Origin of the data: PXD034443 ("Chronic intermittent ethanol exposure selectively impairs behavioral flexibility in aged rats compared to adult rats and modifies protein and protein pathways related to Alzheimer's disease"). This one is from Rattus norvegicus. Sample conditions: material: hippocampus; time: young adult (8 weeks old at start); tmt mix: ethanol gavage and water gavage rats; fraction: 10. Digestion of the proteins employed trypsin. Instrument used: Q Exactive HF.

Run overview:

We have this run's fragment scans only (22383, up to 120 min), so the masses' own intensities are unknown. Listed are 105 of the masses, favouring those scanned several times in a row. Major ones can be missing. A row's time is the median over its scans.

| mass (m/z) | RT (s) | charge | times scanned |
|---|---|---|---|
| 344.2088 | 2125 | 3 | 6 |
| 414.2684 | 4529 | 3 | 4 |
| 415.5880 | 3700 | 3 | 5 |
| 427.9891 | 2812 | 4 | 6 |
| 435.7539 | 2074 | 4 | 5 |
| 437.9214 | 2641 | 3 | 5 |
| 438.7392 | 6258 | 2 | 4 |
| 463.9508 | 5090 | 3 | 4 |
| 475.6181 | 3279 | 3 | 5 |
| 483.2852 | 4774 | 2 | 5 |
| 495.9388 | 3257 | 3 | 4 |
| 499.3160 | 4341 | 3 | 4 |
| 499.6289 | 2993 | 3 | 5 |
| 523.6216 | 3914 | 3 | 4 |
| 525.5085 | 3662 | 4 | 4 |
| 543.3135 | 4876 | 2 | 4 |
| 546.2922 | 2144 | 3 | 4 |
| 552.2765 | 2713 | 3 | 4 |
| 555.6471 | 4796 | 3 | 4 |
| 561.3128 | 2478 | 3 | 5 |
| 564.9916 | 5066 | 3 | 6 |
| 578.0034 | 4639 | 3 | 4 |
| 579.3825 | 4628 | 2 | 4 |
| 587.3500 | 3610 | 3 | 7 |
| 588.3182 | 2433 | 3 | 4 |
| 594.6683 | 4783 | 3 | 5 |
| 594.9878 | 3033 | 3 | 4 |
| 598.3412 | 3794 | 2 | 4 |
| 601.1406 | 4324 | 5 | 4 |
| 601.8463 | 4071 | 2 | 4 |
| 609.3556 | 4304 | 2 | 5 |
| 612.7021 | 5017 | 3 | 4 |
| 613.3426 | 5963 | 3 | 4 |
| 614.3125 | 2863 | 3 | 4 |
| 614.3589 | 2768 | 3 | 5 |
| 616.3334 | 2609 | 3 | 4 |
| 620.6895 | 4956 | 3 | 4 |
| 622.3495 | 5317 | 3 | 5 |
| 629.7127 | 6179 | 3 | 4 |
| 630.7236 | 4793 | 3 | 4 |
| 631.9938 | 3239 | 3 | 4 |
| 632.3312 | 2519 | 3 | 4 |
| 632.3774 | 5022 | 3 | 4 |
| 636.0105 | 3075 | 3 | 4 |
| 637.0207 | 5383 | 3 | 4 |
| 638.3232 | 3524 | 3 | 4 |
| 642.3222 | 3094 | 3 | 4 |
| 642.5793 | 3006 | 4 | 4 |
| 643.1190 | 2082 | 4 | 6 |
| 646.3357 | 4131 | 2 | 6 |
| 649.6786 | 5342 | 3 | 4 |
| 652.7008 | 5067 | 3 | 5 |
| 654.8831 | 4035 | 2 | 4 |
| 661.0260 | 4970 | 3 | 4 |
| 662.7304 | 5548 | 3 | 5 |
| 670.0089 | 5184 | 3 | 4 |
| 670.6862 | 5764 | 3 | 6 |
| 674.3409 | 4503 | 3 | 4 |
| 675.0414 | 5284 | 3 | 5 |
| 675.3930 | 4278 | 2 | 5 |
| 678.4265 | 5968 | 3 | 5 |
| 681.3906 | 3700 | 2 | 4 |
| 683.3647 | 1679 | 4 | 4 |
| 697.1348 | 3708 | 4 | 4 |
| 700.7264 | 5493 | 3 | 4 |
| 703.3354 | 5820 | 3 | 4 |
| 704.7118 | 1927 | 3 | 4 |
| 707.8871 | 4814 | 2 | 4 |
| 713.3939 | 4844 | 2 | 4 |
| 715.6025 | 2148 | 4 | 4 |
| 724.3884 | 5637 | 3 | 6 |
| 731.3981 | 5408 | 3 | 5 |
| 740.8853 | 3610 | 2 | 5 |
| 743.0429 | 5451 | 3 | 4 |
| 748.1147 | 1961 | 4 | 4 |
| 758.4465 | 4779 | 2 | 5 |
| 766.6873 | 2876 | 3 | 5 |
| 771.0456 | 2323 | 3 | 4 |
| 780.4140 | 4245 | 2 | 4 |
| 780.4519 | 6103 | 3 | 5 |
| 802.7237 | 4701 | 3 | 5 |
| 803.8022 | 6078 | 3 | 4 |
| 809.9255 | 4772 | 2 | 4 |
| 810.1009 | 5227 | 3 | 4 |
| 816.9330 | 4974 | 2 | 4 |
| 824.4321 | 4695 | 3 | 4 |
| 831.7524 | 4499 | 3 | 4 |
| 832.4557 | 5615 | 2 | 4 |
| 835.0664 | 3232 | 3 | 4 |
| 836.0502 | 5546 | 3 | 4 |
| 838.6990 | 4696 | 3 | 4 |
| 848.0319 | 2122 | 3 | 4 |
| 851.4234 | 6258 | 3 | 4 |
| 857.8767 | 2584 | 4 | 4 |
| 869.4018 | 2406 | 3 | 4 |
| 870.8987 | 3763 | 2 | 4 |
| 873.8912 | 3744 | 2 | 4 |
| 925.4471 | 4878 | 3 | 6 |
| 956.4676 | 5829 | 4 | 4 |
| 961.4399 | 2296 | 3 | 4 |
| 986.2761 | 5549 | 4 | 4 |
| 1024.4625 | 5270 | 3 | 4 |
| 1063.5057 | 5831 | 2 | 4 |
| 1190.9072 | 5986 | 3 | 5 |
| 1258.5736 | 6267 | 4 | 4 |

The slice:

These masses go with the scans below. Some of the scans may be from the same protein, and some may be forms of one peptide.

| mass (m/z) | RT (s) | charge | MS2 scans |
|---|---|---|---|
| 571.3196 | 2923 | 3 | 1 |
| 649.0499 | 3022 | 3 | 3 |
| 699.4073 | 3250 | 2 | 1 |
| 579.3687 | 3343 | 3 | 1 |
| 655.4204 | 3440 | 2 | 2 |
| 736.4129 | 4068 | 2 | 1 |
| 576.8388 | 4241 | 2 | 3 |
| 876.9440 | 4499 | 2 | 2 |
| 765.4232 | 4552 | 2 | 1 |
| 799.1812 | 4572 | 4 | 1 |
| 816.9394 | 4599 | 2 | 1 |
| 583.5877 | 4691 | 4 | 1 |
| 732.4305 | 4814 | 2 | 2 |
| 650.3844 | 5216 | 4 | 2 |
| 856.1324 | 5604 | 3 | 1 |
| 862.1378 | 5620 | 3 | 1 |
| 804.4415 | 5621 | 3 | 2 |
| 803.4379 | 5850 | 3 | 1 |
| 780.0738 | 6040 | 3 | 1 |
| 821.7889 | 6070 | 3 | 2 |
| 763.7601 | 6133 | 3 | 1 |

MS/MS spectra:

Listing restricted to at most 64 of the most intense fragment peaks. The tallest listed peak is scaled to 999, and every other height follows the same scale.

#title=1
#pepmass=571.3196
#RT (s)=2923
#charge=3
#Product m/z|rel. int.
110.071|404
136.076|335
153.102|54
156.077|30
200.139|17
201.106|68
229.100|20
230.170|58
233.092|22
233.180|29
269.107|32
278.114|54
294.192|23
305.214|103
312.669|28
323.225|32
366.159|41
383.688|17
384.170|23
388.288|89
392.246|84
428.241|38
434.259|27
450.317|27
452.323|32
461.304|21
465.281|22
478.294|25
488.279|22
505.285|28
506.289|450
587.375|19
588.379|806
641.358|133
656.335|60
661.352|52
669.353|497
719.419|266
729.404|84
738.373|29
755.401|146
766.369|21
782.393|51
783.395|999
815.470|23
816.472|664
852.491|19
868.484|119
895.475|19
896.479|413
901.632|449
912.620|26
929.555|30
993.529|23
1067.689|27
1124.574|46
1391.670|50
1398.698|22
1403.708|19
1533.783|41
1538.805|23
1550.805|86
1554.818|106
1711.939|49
Assignment: (tmtpro)-SNYNLPMHK(tmtpro) (confidence 99%)
Protein: Large ribosomal subunit protein uL4 (Rpl4, P50878)
Peak identities: 588.379 = y2 +HK(tmtpro) | 719.419 = y3 +M | 816.472 = y4 +P | 929.555 = y5 +L | 465.281 = y5²⁺ | 392.246 = b1 +(tmtpro)-S | 506.289 = b2 +N | 669.353 = b3 +Y | 783.395 = b4 +N | 896.479 = b5 +L | 993.529 = b6 +P | 1124.574 = b7 +M | 488.279 = b2-H2O | 766.369 = b4-NH3 | 478.294 = a2 | 641.358 = a3 | 755.401 = a4 | 868.484 = a5 | 1711.939 = parent | 201.106 = PM-CO internal | 229.100 = PM internal | 269.107 = MH internal | 278.114 = NY internal | 366.159 = PMH internal | 110.071 = immonium H | 136.076 = immonium Y | 305.214 = tag ion

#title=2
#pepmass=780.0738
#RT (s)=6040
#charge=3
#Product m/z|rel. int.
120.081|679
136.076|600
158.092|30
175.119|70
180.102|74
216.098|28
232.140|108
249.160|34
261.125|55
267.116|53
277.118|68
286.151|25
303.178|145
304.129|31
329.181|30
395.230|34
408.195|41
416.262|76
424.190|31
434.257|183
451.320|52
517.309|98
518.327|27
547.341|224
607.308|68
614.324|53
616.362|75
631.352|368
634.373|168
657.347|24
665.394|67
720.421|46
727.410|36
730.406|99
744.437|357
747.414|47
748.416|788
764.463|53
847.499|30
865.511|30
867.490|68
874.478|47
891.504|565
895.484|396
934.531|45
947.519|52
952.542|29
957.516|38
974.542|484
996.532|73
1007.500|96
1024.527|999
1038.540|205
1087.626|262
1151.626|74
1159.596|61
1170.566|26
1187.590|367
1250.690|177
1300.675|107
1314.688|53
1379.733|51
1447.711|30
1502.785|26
Assignment: (tmtpro)-EISNFEYLM(ox)FLNTIAGR (confidence 99%)
Protein: Neurobeachin (Nbea, A0A8I6AP41)
Peak identities: 175.119 = y1 +R | 232.140 = y2 +G | 303.178 = y3 +A | 416.262 = y4 +I | 517.309 = y5 +T | 631.352 = y6 +N | 744.437 = y7 +L | 891.504 = y8 +F | 1038.540 = y9 +M(ox) | 1151.626 = y10 +L | 1314.688 = y11 +Y | 434.257 = b1 +(tmtpro)-E | 547.341 = b2 +I | 634.373 = b3 +S | 748.416 = b4 +N | 895.484 = b5 +F | 1024.527 = b6 +E | 1187.590 = b7 +Y | 1300.675 = b8 +L | 1447.711 = b9 +M(ox) | 158.092 = y1-NH3 | 286.151 = y3-NH3 | 614.324 = y6-NH3 | 727.410 = y7-NH3 | 874.478 = y8-NH3 | 974.542 = y9-CH4SO | 1087.626 = y10-CH4SO | 1250.690 = y11-CH4SO | 1379.733 = y12-CH4SO | 616.362 = b3-H2O | 730.406 = b4-H2O | 1007.500 = b6-NH3 | 1170.566 = b7-NH3 | 720.421 = a4 | 867.490 = a5 | 996.532 = a6 | 1159.596 = a7 | 216.098 = NT internal | 261.125 = LM(ox) internal | 277.118 = FE internal | 329.181 = LNT internal | 408.195 = LM(ox)F internal | 424.190 = YLM(ox) internal | 120.081 = immonium F | 136.076 = immonium Y

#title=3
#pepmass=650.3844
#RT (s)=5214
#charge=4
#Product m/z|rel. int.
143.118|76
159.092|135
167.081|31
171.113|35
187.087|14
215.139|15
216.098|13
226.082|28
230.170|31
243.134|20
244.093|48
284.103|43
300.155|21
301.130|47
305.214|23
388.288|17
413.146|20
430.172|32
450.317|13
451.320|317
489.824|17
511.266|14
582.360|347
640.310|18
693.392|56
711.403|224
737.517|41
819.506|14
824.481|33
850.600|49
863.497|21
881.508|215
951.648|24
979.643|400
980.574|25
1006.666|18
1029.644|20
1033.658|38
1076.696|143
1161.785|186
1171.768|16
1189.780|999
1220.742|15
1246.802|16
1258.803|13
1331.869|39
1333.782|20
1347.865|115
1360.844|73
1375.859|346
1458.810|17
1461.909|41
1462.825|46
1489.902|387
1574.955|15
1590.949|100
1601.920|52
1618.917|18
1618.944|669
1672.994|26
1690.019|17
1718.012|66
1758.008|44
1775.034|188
Assignment: (tmtpro)-K(tmtpro)LEPIWNEVGLEMK(tmtpro) (confidence 99%)
Protein: Protein disulfide-isomerase TMX3 (Tmx3, M0R402)
Peak identities: 451.320 = y1 +K(tmtpro) | 582.360 = y2 +M | 711.403 = y3 +E | 824.481 = y4 +L | 881.508 = y5 +G | 980.574 = y6 +V | 737.517 = b1 +(tmtpro)-K(tmtpro) | 850.600 = b2 +L | 979.643 = b3 +E | 1076.696 = b4 +P | 1189.780 = b5 +I | 1375.859 = b6 +W | 1489.902 = b7 +N | 1618.944 = b8 +E | 1718.012 = b9 +V | 1775.034 = b10 +G | 693.392 = y3-H2O | 863.497 = y5-H2O | 1171.768 = b5-H2O | 1601.920 = b8-NH3 | 1758.008 = b10-NH3 | 951.648 = a3 | 1161.785 = a5 | 1347.865 = a6 | 1461.909 = a7 | 1590.949 = a8 | 1690.019 = a9 | 143.118 = GL-CO internal | 171.113 = GL internal | 215.139 = LE-CO internal | 216.098 = NE-CO internal | 226.082 = NE-H2O internal | 243.134 = LE internal | 244.093 = NE internal | 300.155 = GLE internal | 301.130 = WN internal | 430.172 = WNE internal | 511.266 = PIWN internal | 640.310 = PIWNE internal | 159.092 = immonium W | 305.214 = tag ion

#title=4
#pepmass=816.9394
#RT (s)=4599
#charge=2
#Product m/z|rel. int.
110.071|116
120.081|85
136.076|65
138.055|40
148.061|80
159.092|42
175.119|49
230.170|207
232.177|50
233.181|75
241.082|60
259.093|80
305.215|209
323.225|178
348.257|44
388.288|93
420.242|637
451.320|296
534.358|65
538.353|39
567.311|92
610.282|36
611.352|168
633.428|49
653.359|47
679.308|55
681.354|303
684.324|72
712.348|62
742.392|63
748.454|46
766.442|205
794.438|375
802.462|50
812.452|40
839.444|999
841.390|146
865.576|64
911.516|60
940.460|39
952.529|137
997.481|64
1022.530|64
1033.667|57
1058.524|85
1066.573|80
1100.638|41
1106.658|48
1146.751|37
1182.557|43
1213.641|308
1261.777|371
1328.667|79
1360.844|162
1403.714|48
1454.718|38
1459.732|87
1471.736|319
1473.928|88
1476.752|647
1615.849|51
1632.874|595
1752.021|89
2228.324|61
Assignment: (tmtpro)-N(deam)FNLPMC(cam)K(tmtpro) (confidence 99%)
Protein: Succinyl-CoA:3-ketoacid coenzyme A transferase 1, mitochondrial (Oxct1, B2GV06)
Peak identities: 451.320 = y1 +K(tmtpro) | 611.352 = y2 +C(cam) | 742.392 = y3 +M | 839.444 = y4 +P | 952.529 = y5 +L | 1066.573 = y6 +N | 1213.641 = y7 +F | 420.242 = b1 +(tmtpro)-N(deam) | 567.311 = b2 +F | 681.354 = b3 +N | 794.438 = b4 +L | 1022.530 = b6 +PM | 1182.557 = b7 +C(cam) | 653.359 = a3 | 766.442 = a4 | 1632.874 = parent | 120.081 = immonium F | 305.215 = tag ion

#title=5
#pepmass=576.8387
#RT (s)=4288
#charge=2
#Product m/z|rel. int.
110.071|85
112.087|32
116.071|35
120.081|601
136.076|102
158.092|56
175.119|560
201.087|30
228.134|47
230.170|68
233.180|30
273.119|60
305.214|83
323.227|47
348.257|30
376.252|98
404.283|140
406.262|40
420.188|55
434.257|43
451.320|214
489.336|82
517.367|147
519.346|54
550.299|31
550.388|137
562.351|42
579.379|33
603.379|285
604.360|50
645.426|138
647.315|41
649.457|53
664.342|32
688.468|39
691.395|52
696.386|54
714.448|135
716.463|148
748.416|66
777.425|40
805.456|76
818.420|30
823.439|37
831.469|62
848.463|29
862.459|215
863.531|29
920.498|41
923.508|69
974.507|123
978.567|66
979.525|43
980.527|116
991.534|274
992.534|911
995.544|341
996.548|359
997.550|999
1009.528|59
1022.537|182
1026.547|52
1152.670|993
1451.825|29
Assignment: (tmtpro)-ALNIFDR (confidence 99%)
Protein: Arginine-hydroxylase NDUFAF5, mitochondrial (Ndufaf5, B2GV71)
Peak identities: 175.119 = y1 +R | 550.299 = y4 +IFD | 664.342 = y5 +N | 777.425 = y6 +L | 376.252 = b1 +(tmtpro)-A | 489.336 = b2 +L | 603.379 = b3 +N | 716.463 = b4 +I | 863.531 = b5 +F | 978.567 = b6 +D | 158.092 = y1-NH3 | 273.119 = y2-NH3 | 420.188 = y3-NH3 | 647.315 = y5-NH3 | 348.257 = a1 | 688.468 = a4 | 1152.670 = parent | 112.087 = immonium R-NH3 | 120.081 = immonium F | 305.214 = tag ion

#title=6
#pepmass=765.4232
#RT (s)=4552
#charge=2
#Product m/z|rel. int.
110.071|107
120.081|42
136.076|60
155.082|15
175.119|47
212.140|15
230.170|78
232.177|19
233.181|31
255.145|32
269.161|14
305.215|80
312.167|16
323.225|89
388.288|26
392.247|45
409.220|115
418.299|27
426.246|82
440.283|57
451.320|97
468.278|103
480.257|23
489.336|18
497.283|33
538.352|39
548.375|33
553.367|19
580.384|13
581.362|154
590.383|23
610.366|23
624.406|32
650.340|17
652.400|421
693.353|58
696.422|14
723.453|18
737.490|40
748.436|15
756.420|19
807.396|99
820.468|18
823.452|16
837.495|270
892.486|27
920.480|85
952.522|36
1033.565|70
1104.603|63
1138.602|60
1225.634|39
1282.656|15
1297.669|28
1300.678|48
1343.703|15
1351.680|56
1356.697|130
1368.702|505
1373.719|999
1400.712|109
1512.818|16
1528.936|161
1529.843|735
Assignment: (tmtpro)-SWDNILAPGPR (confidence 99%)
Protein: Apical junction component 1 homolog (Ajm1, D3ZTF0)
Peak identities: 175.119 = y1 +R | 426.246 = y4 +PGP | 497.283 = y5 +A | 610.366 = y6 +L | 723.453 = y7 +I | 837.495 = y8 +N | 952.522 = y9 +D | 1138.602 = y10 +W | 392.247 = b1 +(tmtpro)-S | 693.353 = b3 +WD | 807.396 = b4 +N | 920.480 = b5 +I | 1033.565 = b6 +L | 1104.603 = b7 +A | 255.145 = y2-NH3 | 312.167 = y3-NH3 | 409.220 = y4-NH3 | 480.257 = y5-NH3 | 820.468 = y8-NH3 | 892.486 = a5 | 756.420 = parent-H2O²⁺ | 1529.843 = parent | 305.215 = tag ion

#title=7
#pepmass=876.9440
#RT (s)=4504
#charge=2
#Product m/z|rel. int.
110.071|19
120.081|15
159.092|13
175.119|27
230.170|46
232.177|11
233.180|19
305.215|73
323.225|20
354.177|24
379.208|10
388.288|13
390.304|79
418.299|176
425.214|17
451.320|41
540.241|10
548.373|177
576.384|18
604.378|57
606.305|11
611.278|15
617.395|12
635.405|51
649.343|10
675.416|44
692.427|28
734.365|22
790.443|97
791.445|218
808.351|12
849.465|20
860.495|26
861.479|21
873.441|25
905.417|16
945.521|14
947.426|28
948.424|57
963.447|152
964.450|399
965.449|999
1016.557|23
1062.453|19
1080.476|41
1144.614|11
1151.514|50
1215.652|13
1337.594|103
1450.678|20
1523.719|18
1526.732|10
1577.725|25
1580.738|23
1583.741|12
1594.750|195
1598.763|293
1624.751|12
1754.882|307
Assignment: (tmtpro)-LWADPGAQAC(cam)FGR (confidence 99%)
Protein: Guanine nucleotide-binding protein G(z) subunit alpha (Gnaz, P19627)
Peak identities: 175.119 = y1 +R | 379.208 = y3 +FG | 963.447 = y9 | 418.299 = b1 +(tmtpro)-L | 604.378 = b2 +W | 675.416 = b3 +A | 790.443 = b4 +D | 390.304 = a1 | 576.384 = a2 | 120.081 = immonium F | 159.092 = immonium W | 305.215 = tag ion

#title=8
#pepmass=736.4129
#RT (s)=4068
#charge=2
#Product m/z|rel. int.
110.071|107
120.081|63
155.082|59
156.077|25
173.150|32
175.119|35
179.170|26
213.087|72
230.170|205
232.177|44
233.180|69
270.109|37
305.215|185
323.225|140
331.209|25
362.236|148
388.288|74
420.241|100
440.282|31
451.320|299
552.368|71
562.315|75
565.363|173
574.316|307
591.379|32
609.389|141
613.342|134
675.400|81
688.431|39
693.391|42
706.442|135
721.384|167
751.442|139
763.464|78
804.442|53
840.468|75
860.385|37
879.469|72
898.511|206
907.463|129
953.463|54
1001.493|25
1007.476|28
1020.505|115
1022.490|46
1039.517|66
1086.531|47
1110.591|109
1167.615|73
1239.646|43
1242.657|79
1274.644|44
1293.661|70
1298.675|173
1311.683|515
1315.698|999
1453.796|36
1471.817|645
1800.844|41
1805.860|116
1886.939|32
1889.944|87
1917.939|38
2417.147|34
Assignment: (tmtpro)-GPDFWNK(tmtpro) (confidence 99%)
Protein: Ufm1-specific protease 2 (Ufsp2, Q5XIB4)
Peak identities: 451.320 = y1 +K(tmtpro) | 565.363 = y2 +N | 751.442 = y3 +W | 898.511 = y4 +F | 1110.591 = y6 +PD | 362.236 = b1 +(tmtpro)-G | 574.316 = b3 +PD | 721.384 = b4 +F | 907.463 = b5 +W | 693.391 = a4 | 879.469 = a5 | 1471.817 = parent | 120.081 = immonium F | 305.215 = tag ion
Probably co-isolated: (tmtpro)-GEAIETDDTMGGIPAVNGR, charge 3, m/z 736.37; its peaks: 175.119 = y1 | 562.315 = b3 | 613.342 = y6 | 675.400 = b4 | 804.442 = b5 | 840.468 = y9

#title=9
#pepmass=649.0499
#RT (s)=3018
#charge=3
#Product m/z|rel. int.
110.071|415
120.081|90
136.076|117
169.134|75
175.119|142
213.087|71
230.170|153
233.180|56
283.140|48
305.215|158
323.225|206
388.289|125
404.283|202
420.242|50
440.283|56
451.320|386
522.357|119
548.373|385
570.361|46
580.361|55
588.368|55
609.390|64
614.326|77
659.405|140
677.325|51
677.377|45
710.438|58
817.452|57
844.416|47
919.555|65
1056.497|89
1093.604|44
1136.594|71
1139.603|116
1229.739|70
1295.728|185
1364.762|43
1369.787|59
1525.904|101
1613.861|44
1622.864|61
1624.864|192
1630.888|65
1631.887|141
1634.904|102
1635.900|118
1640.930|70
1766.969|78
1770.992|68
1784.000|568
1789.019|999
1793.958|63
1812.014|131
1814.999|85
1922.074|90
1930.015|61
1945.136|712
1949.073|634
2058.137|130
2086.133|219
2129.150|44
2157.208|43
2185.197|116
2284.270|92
Assignment: (tmtpro)-DK(tmtpro)YLTVQNTVR (confidence 90%)
Protein: Acyl-CoA thioesterase 9 (Acot9, F7ETS0)
Peak identities: 175.119 = y1 +R | 817.452 = y7 | 1093.604 = y9 +YL | 1525.904 = y10 +K(tmtpro) | 420.242 = b1 +(tmtpro)-D | 1229.739 = b5 | 1945.136 = parent | 136.076 = immonium Y | 305.215 = tag ion

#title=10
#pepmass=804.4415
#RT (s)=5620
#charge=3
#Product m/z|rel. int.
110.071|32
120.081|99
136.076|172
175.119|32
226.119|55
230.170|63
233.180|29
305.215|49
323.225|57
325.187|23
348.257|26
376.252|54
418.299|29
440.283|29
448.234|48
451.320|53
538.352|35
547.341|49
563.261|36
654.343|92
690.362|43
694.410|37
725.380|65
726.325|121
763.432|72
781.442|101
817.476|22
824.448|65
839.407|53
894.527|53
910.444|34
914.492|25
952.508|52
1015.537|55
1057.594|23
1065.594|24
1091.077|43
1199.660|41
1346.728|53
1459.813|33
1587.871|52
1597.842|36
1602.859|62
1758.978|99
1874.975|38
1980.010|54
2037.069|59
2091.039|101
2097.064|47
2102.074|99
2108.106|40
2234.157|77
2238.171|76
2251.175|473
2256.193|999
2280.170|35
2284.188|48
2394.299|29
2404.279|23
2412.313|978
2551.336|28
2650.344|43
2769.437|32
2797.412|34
Assignment: (tmtpro)-AYDAVQLFALTGPAESK(tmtpro), carrying a sodium ion in place of a proton (+21.982 Da) at an undetermined site (confidence 90%)
Protein: Guanine nucleotide-binding protein G(z) subunit alpha (Gnaz, P19627)
Peak identities: 451.320 = y1 +K(tmtpro) | 538.352 = y2 +S | 914.492 = y6 | 1015.537 = y7 +T | 1199.660 = y9 +AL | 1346.728 = y10 +F | 1459.813 = y11 +L | 1587.871 = y12 +Q | 376.252 = b1 +(tmtpro)-A | 654.343 = b3 +YD | 725.380 = b4 +A | 824.448 = b5 +V | 952.508 = b6 +Q | 1065.594 = b7 +L | 348.257 = a1 | 120.081 = immonium F | 136.076 = immonium Y | 305.215 = tag ion

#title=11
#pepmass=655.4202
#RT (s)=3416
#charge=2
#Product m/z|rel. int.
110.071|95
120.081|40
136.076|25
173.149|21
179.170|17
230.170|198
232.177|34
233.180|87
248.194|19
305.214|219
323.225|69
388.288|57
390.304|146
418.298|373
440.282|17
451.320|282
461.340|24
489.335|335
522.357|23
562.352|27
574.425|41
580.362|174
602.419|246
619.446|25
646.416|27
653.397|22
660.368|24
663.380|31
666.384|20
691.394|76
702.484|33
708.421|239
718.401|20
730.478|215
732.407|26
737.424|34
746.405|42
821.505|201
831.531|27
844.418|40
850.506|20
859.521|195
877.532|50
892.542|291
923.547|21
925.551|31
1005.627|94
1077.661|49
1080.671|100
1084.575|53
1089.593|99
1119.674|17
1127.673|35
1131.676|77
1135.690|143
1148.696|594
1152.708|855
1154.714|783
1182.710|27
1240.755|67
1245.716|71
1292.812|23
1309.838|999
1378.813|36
Assignment: (tmtpro)-LALAGEK(tmtpro) (confidence 50%); or (tmtpro)-LLAAGEK(tmtpro) (confidence 25%); or another sequence or form (confidence 25%)
Peak identities for the first candidate: 451.320 = y1 +K(tmtpro) | 580.362 = y2 +E | 708.421 = y4 +AG | 821.505 = y5 +L | 892.542 = y6 +A | 418.298 = b1 +(tmtpro)-L | 489.335 = b2 +A | 602.419 = b3 +L | 730.478 = b5 +AG | 859.521 = b6 +E | 562.352 = y2-H2O | 691.394 = y4-NH3 | 390.304 = a1 | 461.340 = a2 | 574.425 = a3 | 702.484 = a5 | 831.531 = a6 | 646.416 = parent-H2O²⁺ | 1309.838 = parent | 305.214 = tag ion

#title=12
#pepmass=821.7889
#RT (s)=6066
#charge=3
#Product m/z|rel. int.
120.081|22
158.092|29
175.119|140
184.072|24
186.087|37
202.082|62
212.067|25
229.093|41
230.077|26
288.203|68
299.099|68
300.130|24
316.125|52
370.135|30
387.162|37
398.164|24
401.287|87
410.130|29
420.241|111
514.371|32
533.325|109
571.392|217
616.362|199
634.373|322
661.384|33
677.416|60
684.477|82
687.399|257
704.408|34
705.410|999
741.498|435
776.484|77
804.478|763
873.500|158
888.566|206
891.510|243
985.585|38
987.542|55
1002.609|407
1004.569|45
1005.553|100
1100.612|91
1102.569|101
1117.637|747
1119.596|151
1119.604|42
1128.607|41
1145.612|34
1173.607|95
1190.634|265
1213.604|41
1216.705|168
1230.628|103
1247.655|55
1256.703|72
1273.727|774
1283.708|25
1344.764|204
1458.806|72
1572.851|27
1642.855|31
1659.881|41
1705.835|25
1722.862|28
Assignment: (tmtpro)-DLTAVSNNAGVDNFGLGLLLR (confidence 99%)
Protein: Succinyl-CoA:3-ketoacid coenzyme A transferase 1, mitochondrial (Oxct1, B2GV06)
Peak identities: 175.119 = y1 +R | 288.203 = y2 +L | 401.287 = y3 +L | 514.371 = y4 +L | 571.392 = y5 +G | 684.477 = y6 +L | 741.498 = y7 +G | 888.566 = y8 +F | 1002.609 = y9 +N | 1117.637 = y10 +D | 1216.705 = y11 +V | 1273.727 = y12 +G | 1344.764 = y13 +A | 1458.806 = y14 +N | 1572.851 = y15 +N | 1659.881 = y16 +S | 420.241 = b1 +(tmtpro)-D | 533.325 = b2 +L | 634.373 = b3 +T | 705.410 = b4 +A | 804.478 = b5 +V | 891.510 = b6 +S | 1005.553 = b7 +N | 1119.596 = b8 +N | 1190.634 = b9 +A | 1247.655 = b10 +G | 1722.862 = b14 | 158.092 = y1-NH3 | 985.585 = y9-NH3 | 1100.612 = y10-NH3 | 1256.703 = y12-NH3 | 1642.855 = y16-NH3 | 616.362 = b3-H2O | 687.399 = b4-H2O | 873.500 = b6-H2O | 987.542 = b7-H2O | 1102.569 = b8-NH3 | 1173.607 = b9-NH3 | 1230.628 = b10-NH3 | 1705.835 = b14-NH3 | 677.416 = a4 | 776.484 = a5 | 184.072 = SN-H2O internal | 186.087 = NA internal | 202.082 = SN internal | 229.093 = NN internal | 230.077 = DN internal | 300.130 = NNA internal | 316.125 = SNN internal | 387.162 = SNNA internal | 120.081 = immonium F

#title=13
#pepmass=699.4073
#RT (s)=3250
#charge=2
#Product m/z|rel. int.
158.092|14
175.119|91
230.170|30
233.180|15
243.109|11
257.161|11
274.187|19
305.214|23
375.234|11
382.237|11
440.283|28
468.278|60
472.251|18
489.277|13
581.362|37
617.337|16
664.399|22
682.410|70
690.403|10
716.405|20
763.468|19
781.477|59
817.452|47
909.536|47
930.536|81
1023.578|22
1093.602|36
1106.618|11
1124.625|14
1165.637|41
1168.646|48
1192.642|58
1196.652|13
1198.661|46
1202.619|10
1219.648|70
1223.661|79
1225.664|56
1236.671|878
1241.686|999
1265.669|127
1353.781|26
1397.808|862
Compared with scan 9, this peptide measures about 547.33 Da lighter. The peaks in common include that scan's y1 and y7. Shifted by that mass: scan 9's b5 to 682.410 (b3 here).
Assignment: (tmtpro)-YLTVQNTVR (confidence 99%)
Protein: Acyl-CoA thioesterase 9 (Acot9, F7ETS0)
Peak identities: 175.119 = y1 +R | 274.187 = y2 +V | 375.234 = y3 +T | 489.277 = y4 +N | 617.337 = y5 +Q | 716.405 = y6 +V | 817.452 = y7 +T | 930.536 = y8 +L | 468.278 = b1 +(tmtpro)-Y | 581.362 = b2 +L | 682.410 = b3 +T | 781.477 = b4 +V | 909.536 = b5 +Q | 1023.578 = b6 +N | 1124.625 = b7 +T | 158.092 = y1-NH3 | 257.161 = y2-NH3 | 472.251 = y4-NH3 | 664.399 = b3-H2O | 763.468 = b4-H2O | 1106.618 = b7-H2O | 440.283 = a1 | 690.403 = parent-H2O²⁺ | 1397.808 = parent | 305.214 = tag ion

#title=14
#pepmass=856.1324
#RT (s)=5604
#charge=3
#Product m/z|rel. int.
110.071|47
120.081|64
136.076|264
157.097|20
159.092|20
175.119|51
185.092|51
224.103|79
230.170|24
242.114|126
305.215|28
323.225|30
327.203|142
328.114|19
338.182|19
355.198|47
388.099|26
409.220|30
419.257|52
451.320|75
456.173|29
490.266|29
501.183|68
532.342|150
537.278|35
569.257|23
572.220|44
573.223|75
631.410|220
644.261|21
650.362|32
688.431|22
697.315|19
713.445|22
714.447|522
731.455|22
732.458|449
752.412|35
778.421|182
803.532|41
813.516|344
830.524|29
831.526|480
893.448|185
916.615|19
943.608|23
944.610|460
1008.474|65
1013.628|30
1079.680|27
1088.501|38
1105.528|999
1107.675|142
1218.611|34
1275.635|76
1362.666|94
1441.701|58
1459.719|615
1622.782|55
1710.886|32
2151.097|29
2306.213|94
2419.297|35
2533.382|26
Assignment: (tmtpro)-NLVTVLYPSGIPDDQLQAYR (confidence 99%)
Protein: Ufm1-specific protease 2 (Ufsp2, Q5XIB4)
Peak identities: 175.119 = y1 +R | 338.182 = y2 +Y | 409.220 = y3 +A | 537.278 = y4 +Q | 650.362 = y5 +L | 778.421 = y6 +Q | 893.448 = y7 +D | 1008.474 = y8 +D | 1105.528 = y9 +P | 1218.611 = y10 +I | 1275.635 = y11 +G | 1362.666 = y12 +S | 1459.719 = y13 +P | 1622.782 = y14 +Y | 419.257 = b1 +(tmtpro)-N | 532.342 = b2 +L | 631.410 = b3 +V | 732.458 = b4 +T | 831.526 = b5 +V | 944.610 = b6 +L | 1107.675 = b7 +Y | 1088.501 = y9-NH3 | 1441.701 = y13-H2O | 714.447 = b4-H2O | 813.516 = b5-H2O | 803.532 = a5 | 916.615 = a6 | 1079.680 = a7 | 157.097 = PS-CO internal | 185.092 = PS internal | 224.103 = PSG-H2O internal | 242.114 = PSG internal | 328.114 = PDD internal | 355.198 = PSGI internal | 456.173 = PDDQ internal | 569.257 = PDDQL internal | 697.315 = PDDQLQ internal | 136.076 = immonium Y | 305.215 = tag ion

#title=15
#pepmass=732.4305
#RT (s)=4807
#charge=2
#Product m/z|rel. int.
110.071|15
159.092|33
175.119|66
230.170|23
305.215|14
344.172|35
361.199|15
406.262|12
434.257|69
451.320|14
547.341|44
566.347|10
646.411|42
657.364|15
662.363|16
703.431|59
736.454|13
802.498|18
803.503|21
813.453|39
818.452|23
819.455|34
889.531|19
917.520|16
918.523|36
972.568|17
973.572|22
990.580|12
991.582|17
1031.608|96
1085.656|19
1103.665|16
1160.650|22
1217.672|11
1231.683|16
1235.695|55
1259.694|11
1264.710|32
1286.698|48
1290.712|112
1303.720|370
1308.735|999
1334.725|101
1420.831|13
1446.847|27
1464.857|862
Assignment: (tmtpro)-EIVGVSTIWR (confidence 90%)
Protein: Acyl-CoA thioesterase 9 (Acot9, F7ETS0)
Peak identities: 175.119 = y1 +R | 361.199 = y2 +W | 662.363 = y5 +STI | 818.452 = y7 +GV | 917.520 = y8 +V | 434.257 = b1 +(tmtpro)-E | 547.341 = b2 +I | 646.411 = b3 +V | 703.431 = b4 +G | 802.498 = b5 +V | 889.531 = b6 +S | 990.580 = b7 +T | 1103.665 = b8 +I | 344.172 = y2-NH3 | 972.568 = b7-H2O | 1085.656 = b8-H2O | 406.262 = a1 | 159.092 = immonium W | 305.215 = tag ion

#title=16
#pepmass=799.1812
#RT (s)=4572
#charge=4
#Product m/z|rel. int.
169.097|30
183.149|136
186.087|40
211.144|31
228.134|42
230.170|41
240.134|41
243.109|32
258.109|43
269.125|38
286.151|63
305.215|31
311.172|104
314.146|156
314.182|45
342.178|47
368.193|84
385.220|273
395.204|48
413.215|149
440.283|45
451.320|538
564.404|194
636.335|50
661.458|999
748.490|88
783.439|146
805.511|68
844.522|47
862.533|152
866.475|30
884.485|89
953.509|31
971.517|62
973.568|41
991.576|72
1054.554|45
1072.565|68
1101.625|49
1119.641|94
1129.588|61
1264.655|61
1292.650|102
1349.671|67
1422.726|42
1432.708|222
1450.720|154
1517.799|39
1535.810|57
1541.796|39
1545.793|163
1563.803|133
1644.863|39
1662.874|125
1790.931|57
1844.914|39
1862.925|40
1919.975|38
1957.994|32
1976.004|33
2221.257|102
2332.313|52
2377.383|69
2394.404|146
Assignment: (tmtpro)-AGGAGVPAFYTSTGYGTLVQEGGSPIK(tmtpro) (confidence 90%)
Protein: Succinyl-CoA:3-ketoacid coenzyme A transferase 1, mitochondrial (Oxct1, B2GV06)
Peak identities: 451.320 = y1 +K(tmtpro) | 564.404 = y2 +I | 661.458 = y3 +P | 748.490 = y4 +S | 805.511 = y5 +G | 862.533 = y6 +G | 991.576 = y7 +E | 1119.641 = y8 +Q | 1541.796 = b14 | 1862.925 = b17 +YGT | 1976.004 = b18 +L | 844.522 = y6-H2O | 973.568 = y7-H2O | 1101.625 = y8-H2O | 1072.565 = y18-H2O²⁺ | 1844.914 = b17-H2O | 1957.994 = b18-H2O | 169.097 = PA internal | 183.149 = PI-CO internal | 186.087 = GGA internal | 211.144 = PI internal | 228.134 = VQ internal | 243.109 = GGAG internal | 258.109 = QE internal | 305.215 = tag ion

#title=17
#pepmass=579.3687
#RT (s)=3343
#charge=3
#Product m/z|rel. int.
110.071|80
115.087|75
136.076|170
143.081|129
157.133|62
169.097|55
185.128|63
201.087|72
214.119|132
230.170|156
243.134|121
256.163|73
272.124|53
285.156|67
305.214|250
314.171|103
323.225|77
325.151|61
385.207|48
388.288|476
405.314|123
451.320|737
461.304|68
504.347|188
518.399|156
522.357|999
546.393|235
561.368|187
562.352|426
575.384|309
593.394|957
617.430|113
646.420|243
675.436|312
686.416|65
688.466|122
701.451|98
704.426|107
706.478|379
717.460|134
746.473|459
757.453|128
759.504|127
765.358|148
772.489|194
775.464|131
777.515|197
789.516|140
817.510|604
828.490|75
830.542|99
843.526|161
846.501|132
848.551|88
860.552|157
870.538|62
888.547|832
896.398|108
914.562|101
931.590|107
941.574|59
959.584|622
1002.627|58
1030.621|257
Assignment: K(tmtpro)LEAAAAALAAK(tmtpro) (confidence 98%)
Protein: Large ribosomal subunit protein uL4 (Rpl4, P50878)
Peak identities: 451.320 = y1 +K(tmtpro) | 522.357 = y2 +A | 593.394 = y3 +A | 706.478 = y4 +L | 777.515 = y5 +A | 848.551 = y6 +A | 546.393 = b2 +K(tmtpro)L | 675.436 = b3 +E | 746.473 = b4 +A | 817.510 = b5 +A | 888.547 = b6 +A | 959.584 = b7 +A | 1030.621 = b8 +A | 504.347 = y2-H2O | 575.384 = y3-H2O | 688.466 = y4-H2O | 870.538 = b6-H2O | 941.574 = b7-H2O | 405.314 = a1 | 518.399 = a2 | 789.516 = a5 | 860.552 = a6 | 931.590 = a7 | 1002.627 = a8 | 115.087 = AA-CO internal | 143.081 = AA internal | 157.133 = AL-CO internal | 185.128 = AL internal | 201.087 = EA internal | 214.119 = AAA internal | 243.134 = LE internal | 256.163 = AAL internal | 272.124 = EAA internal | 285.156 = AAAA internal | 314.171 = LEA internal | 385.207 = LEAA internal | 305.214 = tag ion

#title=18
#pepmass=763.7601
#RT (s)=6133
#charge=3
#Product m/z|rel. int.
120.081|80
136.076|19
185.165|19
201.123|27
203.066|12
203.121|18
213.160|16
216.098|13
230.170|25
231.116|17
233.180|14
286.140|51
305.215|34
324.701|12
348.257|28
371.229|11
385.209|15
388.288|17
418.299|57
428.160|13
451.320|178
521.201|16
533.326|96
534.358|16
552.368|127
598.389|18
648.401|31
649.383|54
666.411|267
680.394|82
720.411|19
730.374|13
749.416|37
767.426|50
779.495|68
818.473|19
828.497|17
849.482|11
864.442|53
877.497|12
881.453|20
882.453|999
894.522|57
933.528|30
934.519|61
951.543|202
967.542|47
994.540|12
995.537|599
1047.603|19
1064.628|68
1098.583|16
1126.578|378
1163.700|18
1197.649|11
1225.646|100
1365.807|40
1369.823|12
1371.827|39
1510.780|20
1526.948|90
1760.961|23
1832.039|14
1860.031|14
Assignment: (tmtpro)-IDFSDIMVLGDINTK(tmtpro) (confidence 99%)
Protein: Solute carrier family 12 member 2 (Slc12a2, E9PTX9)
Peak identities: 451.320 = y1 +K(tmtpro) | 552.368 = y2 +T | 666.411 = y3 +N | 779.495 = y4 +I | 894.522 = y5 +D | 951.543 = y6 +G | 1064.628 = y7 +L | 1163.700 = y8 +V | 418.299 = b1 +(tmtpro)-I | 533.326 = b2 +D | 680.394 = b3 +F | 767.426 = b4 +S | 882.453 = b5 +D | 995.537 = b6 +I | 1126.578 = b7 +M | 1225.646 = b8 +V | 1510.780 = b11 +LGD | 534.358 = y2-H2O | 648.401 = y3-H2O | 649.383 = y3-NH3 | 324.701 = y3-H2O²⁺ | 877.497 = y5-NH3 | 933.528 = y6-H2O | 934.519 = y6-NH3 | 1047.603 = y7-NH3 | 749.416 = b4-H2O | 864.442 = b5-H2O | 967.542 = a6 | 1098.583 = a7 | 1197.649 = a8 | 185.165 = VL-CO internal | 203.066 = SD internal | 203.121 = MV-CO internal | 213.160 = VL internal | 216.098 = NT internal | 231.116 = MV internal | 286.140 = LGD internal | 385.209 = VLGD internal | 120.081 = immonium F | 305.215 = tag ion

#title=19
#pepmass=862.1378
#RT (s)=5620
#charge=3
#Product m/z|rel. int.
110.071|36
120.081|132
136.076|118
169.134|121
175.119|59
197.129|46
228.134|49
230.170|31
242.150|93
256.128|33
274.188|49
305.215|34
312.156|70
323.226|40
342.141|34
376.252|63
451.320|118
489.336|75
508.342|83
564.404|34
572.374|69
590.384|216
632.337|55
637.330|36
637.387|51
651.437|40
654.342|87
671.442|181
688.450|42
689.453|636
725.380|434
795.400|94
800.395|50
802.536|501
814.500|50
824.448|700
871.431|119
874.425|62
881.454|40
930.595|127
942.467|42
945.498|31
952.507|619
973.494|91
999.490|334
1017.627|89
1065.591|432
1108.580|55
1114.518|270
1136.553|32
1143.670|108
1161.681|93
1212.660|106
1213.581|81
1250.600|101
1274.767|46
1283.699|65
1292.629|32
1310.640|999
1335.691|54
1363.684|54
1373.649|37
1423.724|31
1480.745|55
Assignment: (tmtpro)-AITVLQSSGLPVDGFYTQEVR (confidence 99%)
Protein: Nucleoside-triphosphatase, cancer-related (Ntpcr, A0A8I6GIM3)
Peak identities: 175.119 = y1 +R | 274.188 = y2 +V | 632.337 = y5 +TQE | 795.400 = y6 +Y | 942.467 = y7 +F | 999.490 = y8 +G | 1114.518 = y9 +D | 1213.581 = y10 +V | 1310.640 = y11 +P | 1423.724 = y12 +L | 1480.745 = y13 +G | 376.252 = b1 +(tmtpro)-A | 489.336 = b2 +I | 590.384 = b3 +T | 689.453 = b4 +V | 802.536 = b5 +L | 930.595 = b6 +Q | 1017.627 = b7 +S | 1161.681 = b9 +SG | 1274.767 = b10 +L | 1292.629 = y11-H2O | 572.374 = b3-H2O | 671.442 = b4-H2O | 1143.670 = b9-H2O | 169.134 = PV-CO internal | 197.129 = PV internal | 242.150 = LQ internal | 312.156 = PVD internal | 120.081 = immonium F | 136.076 = immonium Y | 305.215 = tag ion

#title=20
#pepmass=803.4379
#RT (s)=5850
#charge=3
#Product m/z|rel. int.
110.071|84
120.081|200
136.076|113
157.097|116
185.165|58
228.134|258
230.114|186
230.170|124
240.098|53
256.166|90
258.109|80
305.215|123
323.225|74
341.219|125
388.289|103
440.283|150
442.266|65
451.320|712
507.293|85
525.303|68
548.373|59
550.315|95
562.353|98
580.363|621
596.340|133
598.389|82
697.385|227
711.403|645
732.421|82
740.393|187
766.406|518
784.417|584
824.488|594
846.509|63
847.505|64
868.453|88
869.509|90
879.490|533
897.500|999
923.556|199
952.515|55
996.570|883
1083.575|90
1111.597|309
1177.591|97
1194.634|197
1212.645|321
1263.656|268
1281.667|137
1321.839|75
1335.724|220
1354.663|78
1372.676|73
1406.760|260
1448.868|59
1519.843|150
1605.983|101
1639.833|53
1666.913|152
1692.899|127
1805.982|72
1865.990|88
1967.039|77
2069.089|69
Assignment: (tmtpro)-SGTFSLVDTC(cam)LVLMEK(tmtpro) (confidence 99%)
Protein: Tyrosine-protein phosphatase non-receptor type 2 (Ptpn2, P35233)
Peak identities: 451.320 = y1 +K(tmtpro) | 580.363 = y2 +E | 711.403 = y3 +M | 824.488 = y4 +L | 923.556 = y5 +V | 550.315 = b3 +(tmtpro)-SGT | 697.385 = b4 +F | 784.417 = b5 +S | 897.500 = b6 +L | 996.570 = b7 +V | 1111.597 = b8 +D | 1212.645 = b9 +T | 1372.676 = b10 +C(cam) | 562.353 = y2-H2O | 766.406 = b5-H2O | 879.490 = b6-H2O | 1194.634 = b9-H2O | 1354.663 = b10-H2O | 869.509 = a6 | 120.081 = immonium F | 305.215 = tag ion

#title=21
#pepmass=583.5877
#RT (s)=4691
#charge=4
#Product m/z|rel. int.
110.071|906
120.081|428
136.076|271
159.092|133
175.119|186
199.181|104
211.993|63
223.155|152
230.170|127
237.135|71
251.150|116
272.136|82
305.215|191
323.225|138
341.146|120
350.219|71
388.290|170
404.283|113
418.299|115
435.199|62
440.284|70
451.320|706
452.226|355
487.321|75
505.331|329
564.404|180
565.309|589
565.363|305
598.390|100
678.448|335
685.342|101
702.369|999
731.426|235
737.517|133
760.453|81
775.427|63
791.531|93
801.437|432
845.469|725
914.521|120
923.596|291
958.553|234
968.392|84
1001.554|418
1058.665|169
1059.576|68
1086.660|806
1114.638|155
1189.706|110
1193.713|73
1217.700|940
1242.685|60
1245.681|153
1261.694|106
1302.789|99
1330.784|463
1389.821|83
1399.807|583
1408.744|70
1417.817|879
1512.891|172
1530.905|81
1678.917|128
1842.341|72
Assignment: (tmtpro)-K(tmtpro)WYMISIVHIYNR (confidence 99%)
Protein: Neurobeachin (Nbea, A0A8I6AP41)
Peak identities: 175.119 = y1 +R | 452.226 = y3 +YN | 565.309 = y4 +I | 702.369 = y5 +H | 801.437 = y6 +V | 914.521 = y7 +I | 1001.554 = y8 +S | 1114.638 = y9 +I | 1245.681 = y10 +M | 1408.744 = y11 +Y | 737.517 = b1 +(tmtpro)-K(tmtpro) | 923.596 = b2 +W | 1086.660 = b3 +Y | 1217.700 = b4 +M | 1330.784 = b5 +I | 1417.817 = b6 +S | 1530.905 = b7 +I | 272.136 = y2-NH3 | 435.199 = y3-NH3 | 685.342 = y5-NH3 | 1399.807 = b6-H2O | 1512.891 = b7-H2O | 1058.665 = a3 | 1189.706 = a4 | 1302.789 = a5 | 1389.821 = a6 | 223.155 = HI-CO internal | 237.135 = VH internal | 251.150 = HI internal | 350.219 = IVH internal | 110.071 = immonium H | 136.076 = immonium Y | 159.092 = immonium W | 305.215 = tag ion

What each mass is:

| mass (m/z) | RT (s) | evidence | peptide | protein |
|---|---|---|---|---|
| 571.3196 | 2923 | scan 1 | (tmtpro)-SNYNLPMHK(tmtpro) | Rpl4 |
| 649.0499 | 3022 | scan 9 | (tmtpro)-DK(tmtpro)YLTVQNTVR | Acot9 |
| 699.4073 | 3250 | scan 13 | (tmtpro)-YLTVQNTVR | Acot9 |
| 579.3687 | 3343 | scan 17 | K(tmtpro)LEAAAAALAAK(tmtpro) | Rpl4 |
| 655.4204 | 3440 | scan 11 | (tmtpro)-LALAGEK(tmtpro) (uncertain) | - |
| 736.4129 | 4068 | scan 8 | (tmtpro)-GPDFWNK(tmtpro) | Ufsp2 |
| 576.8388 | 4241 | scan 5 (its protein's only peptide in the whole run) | (tmtpro)-ALNIFDR | Ndufaf5 (rests on one peptide) |
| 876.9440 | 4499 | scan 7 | (tmtpro)-LWADPGAQAC(cam)FGR | Gnaz |
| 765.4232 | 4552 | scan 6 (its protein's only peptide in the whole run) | (tmtpro)-SWDNILAPGPR | Ajm1 (rests on one peptide) |
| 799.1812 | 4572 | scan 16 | (tmtpro)-AGGAGVPAFYTSTGYGTLVQEGGSPIK(tmtpro) | Oxct1 |
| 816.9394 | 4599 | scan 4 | (tmtpro)-N(deam)FNLPMC(cam)K(tmtpro) | Oxct1 |
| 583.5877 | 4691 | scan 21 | (tmtpro)-K(tmtpro)WYMISIVHIYNR | Nbea |
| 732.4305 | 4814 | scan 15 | (tmtpro)-EIVGVSTIWR | Acot9 |
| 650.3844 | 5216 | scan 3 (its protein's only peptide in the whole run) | (tmtpro)-K(tmtpro)LEPIWNEVGLEMK(tmtpro) | Tmx3 (rests on one peptide) |
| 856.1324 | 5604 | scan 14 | (tmtpro)-NLVTVLYPSGIPDDQLQAYR | Ufsp2 |
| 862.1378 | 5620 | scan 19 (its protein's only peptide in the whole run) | (tmtpro)-AITVLQSSGLPVDGFYTQEVR | Ntpcr (rests on one peptide) |
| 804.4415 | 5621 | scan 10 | (tmtpro)-AYDAVQLFALTGPAESK(tmtpro) plus a sodium ion in place of a proton (+21.982 Da), site not determined | Gnaz |
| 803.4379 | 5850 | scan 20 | (tmtpro)-SGTFSLVDTC(cam)LVLMEK(tmtpro) | Ptpn2 |
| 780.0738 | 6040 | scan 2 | (tmtpro)-EISNFEYLM(ox)FLNTIAGR | Nbea |
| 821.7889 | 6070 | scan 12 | (tmtpro)-DLTAVSNNAGVDNFGLGLLLR | Oxct1 |
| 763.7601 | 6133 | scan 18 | (tmtpro)-IDFSDIMVLGDINTK(tmtpro) | Slc12a2 |

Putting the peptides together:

- Scans 1 and 17: 2 peptides of Large ribosomal subunit protein uL4 (Rpl4, P50878). These scans cover residues 275-283 and 353-364 of its 421 residues.
- Scans 2 and 21: 2 peptides of Neurobeachin (Nbea, A0A8I6AP41). These scans cover residues 316-328 and 2282-2298 of its 2956 residues.
- Scans 4, 12 and 16: 3 peptides of Succinyl-CoA:3-ketoacid coenzyme A transferase 1, mitochondrial (Oxct1, B2GV06). These scans cover residues 84-104, 147-173 and 229-236 of its 520 residues.
- Scans 7 and 10: 2 peptides of Guanine nucleotide-binding protein G(z) subunit alpha (Gnaz, P19627). These scans cover residues 101-117 and 131-143 of its 355 residues.
- Scans 8 and 14: 2 peptides of Ufm1-specific protease 2 (Ufsp2, Q5XIB4). These scans cover residues 200-219 and 440-446 of its 461 residues.
- Scans 9, 13 and 15: 3 peptides of Acyl-CoA thioesterase 9 (Acot9, F7ETS0). These scans cover residues 45-54 and 101-111 of its 445 residues.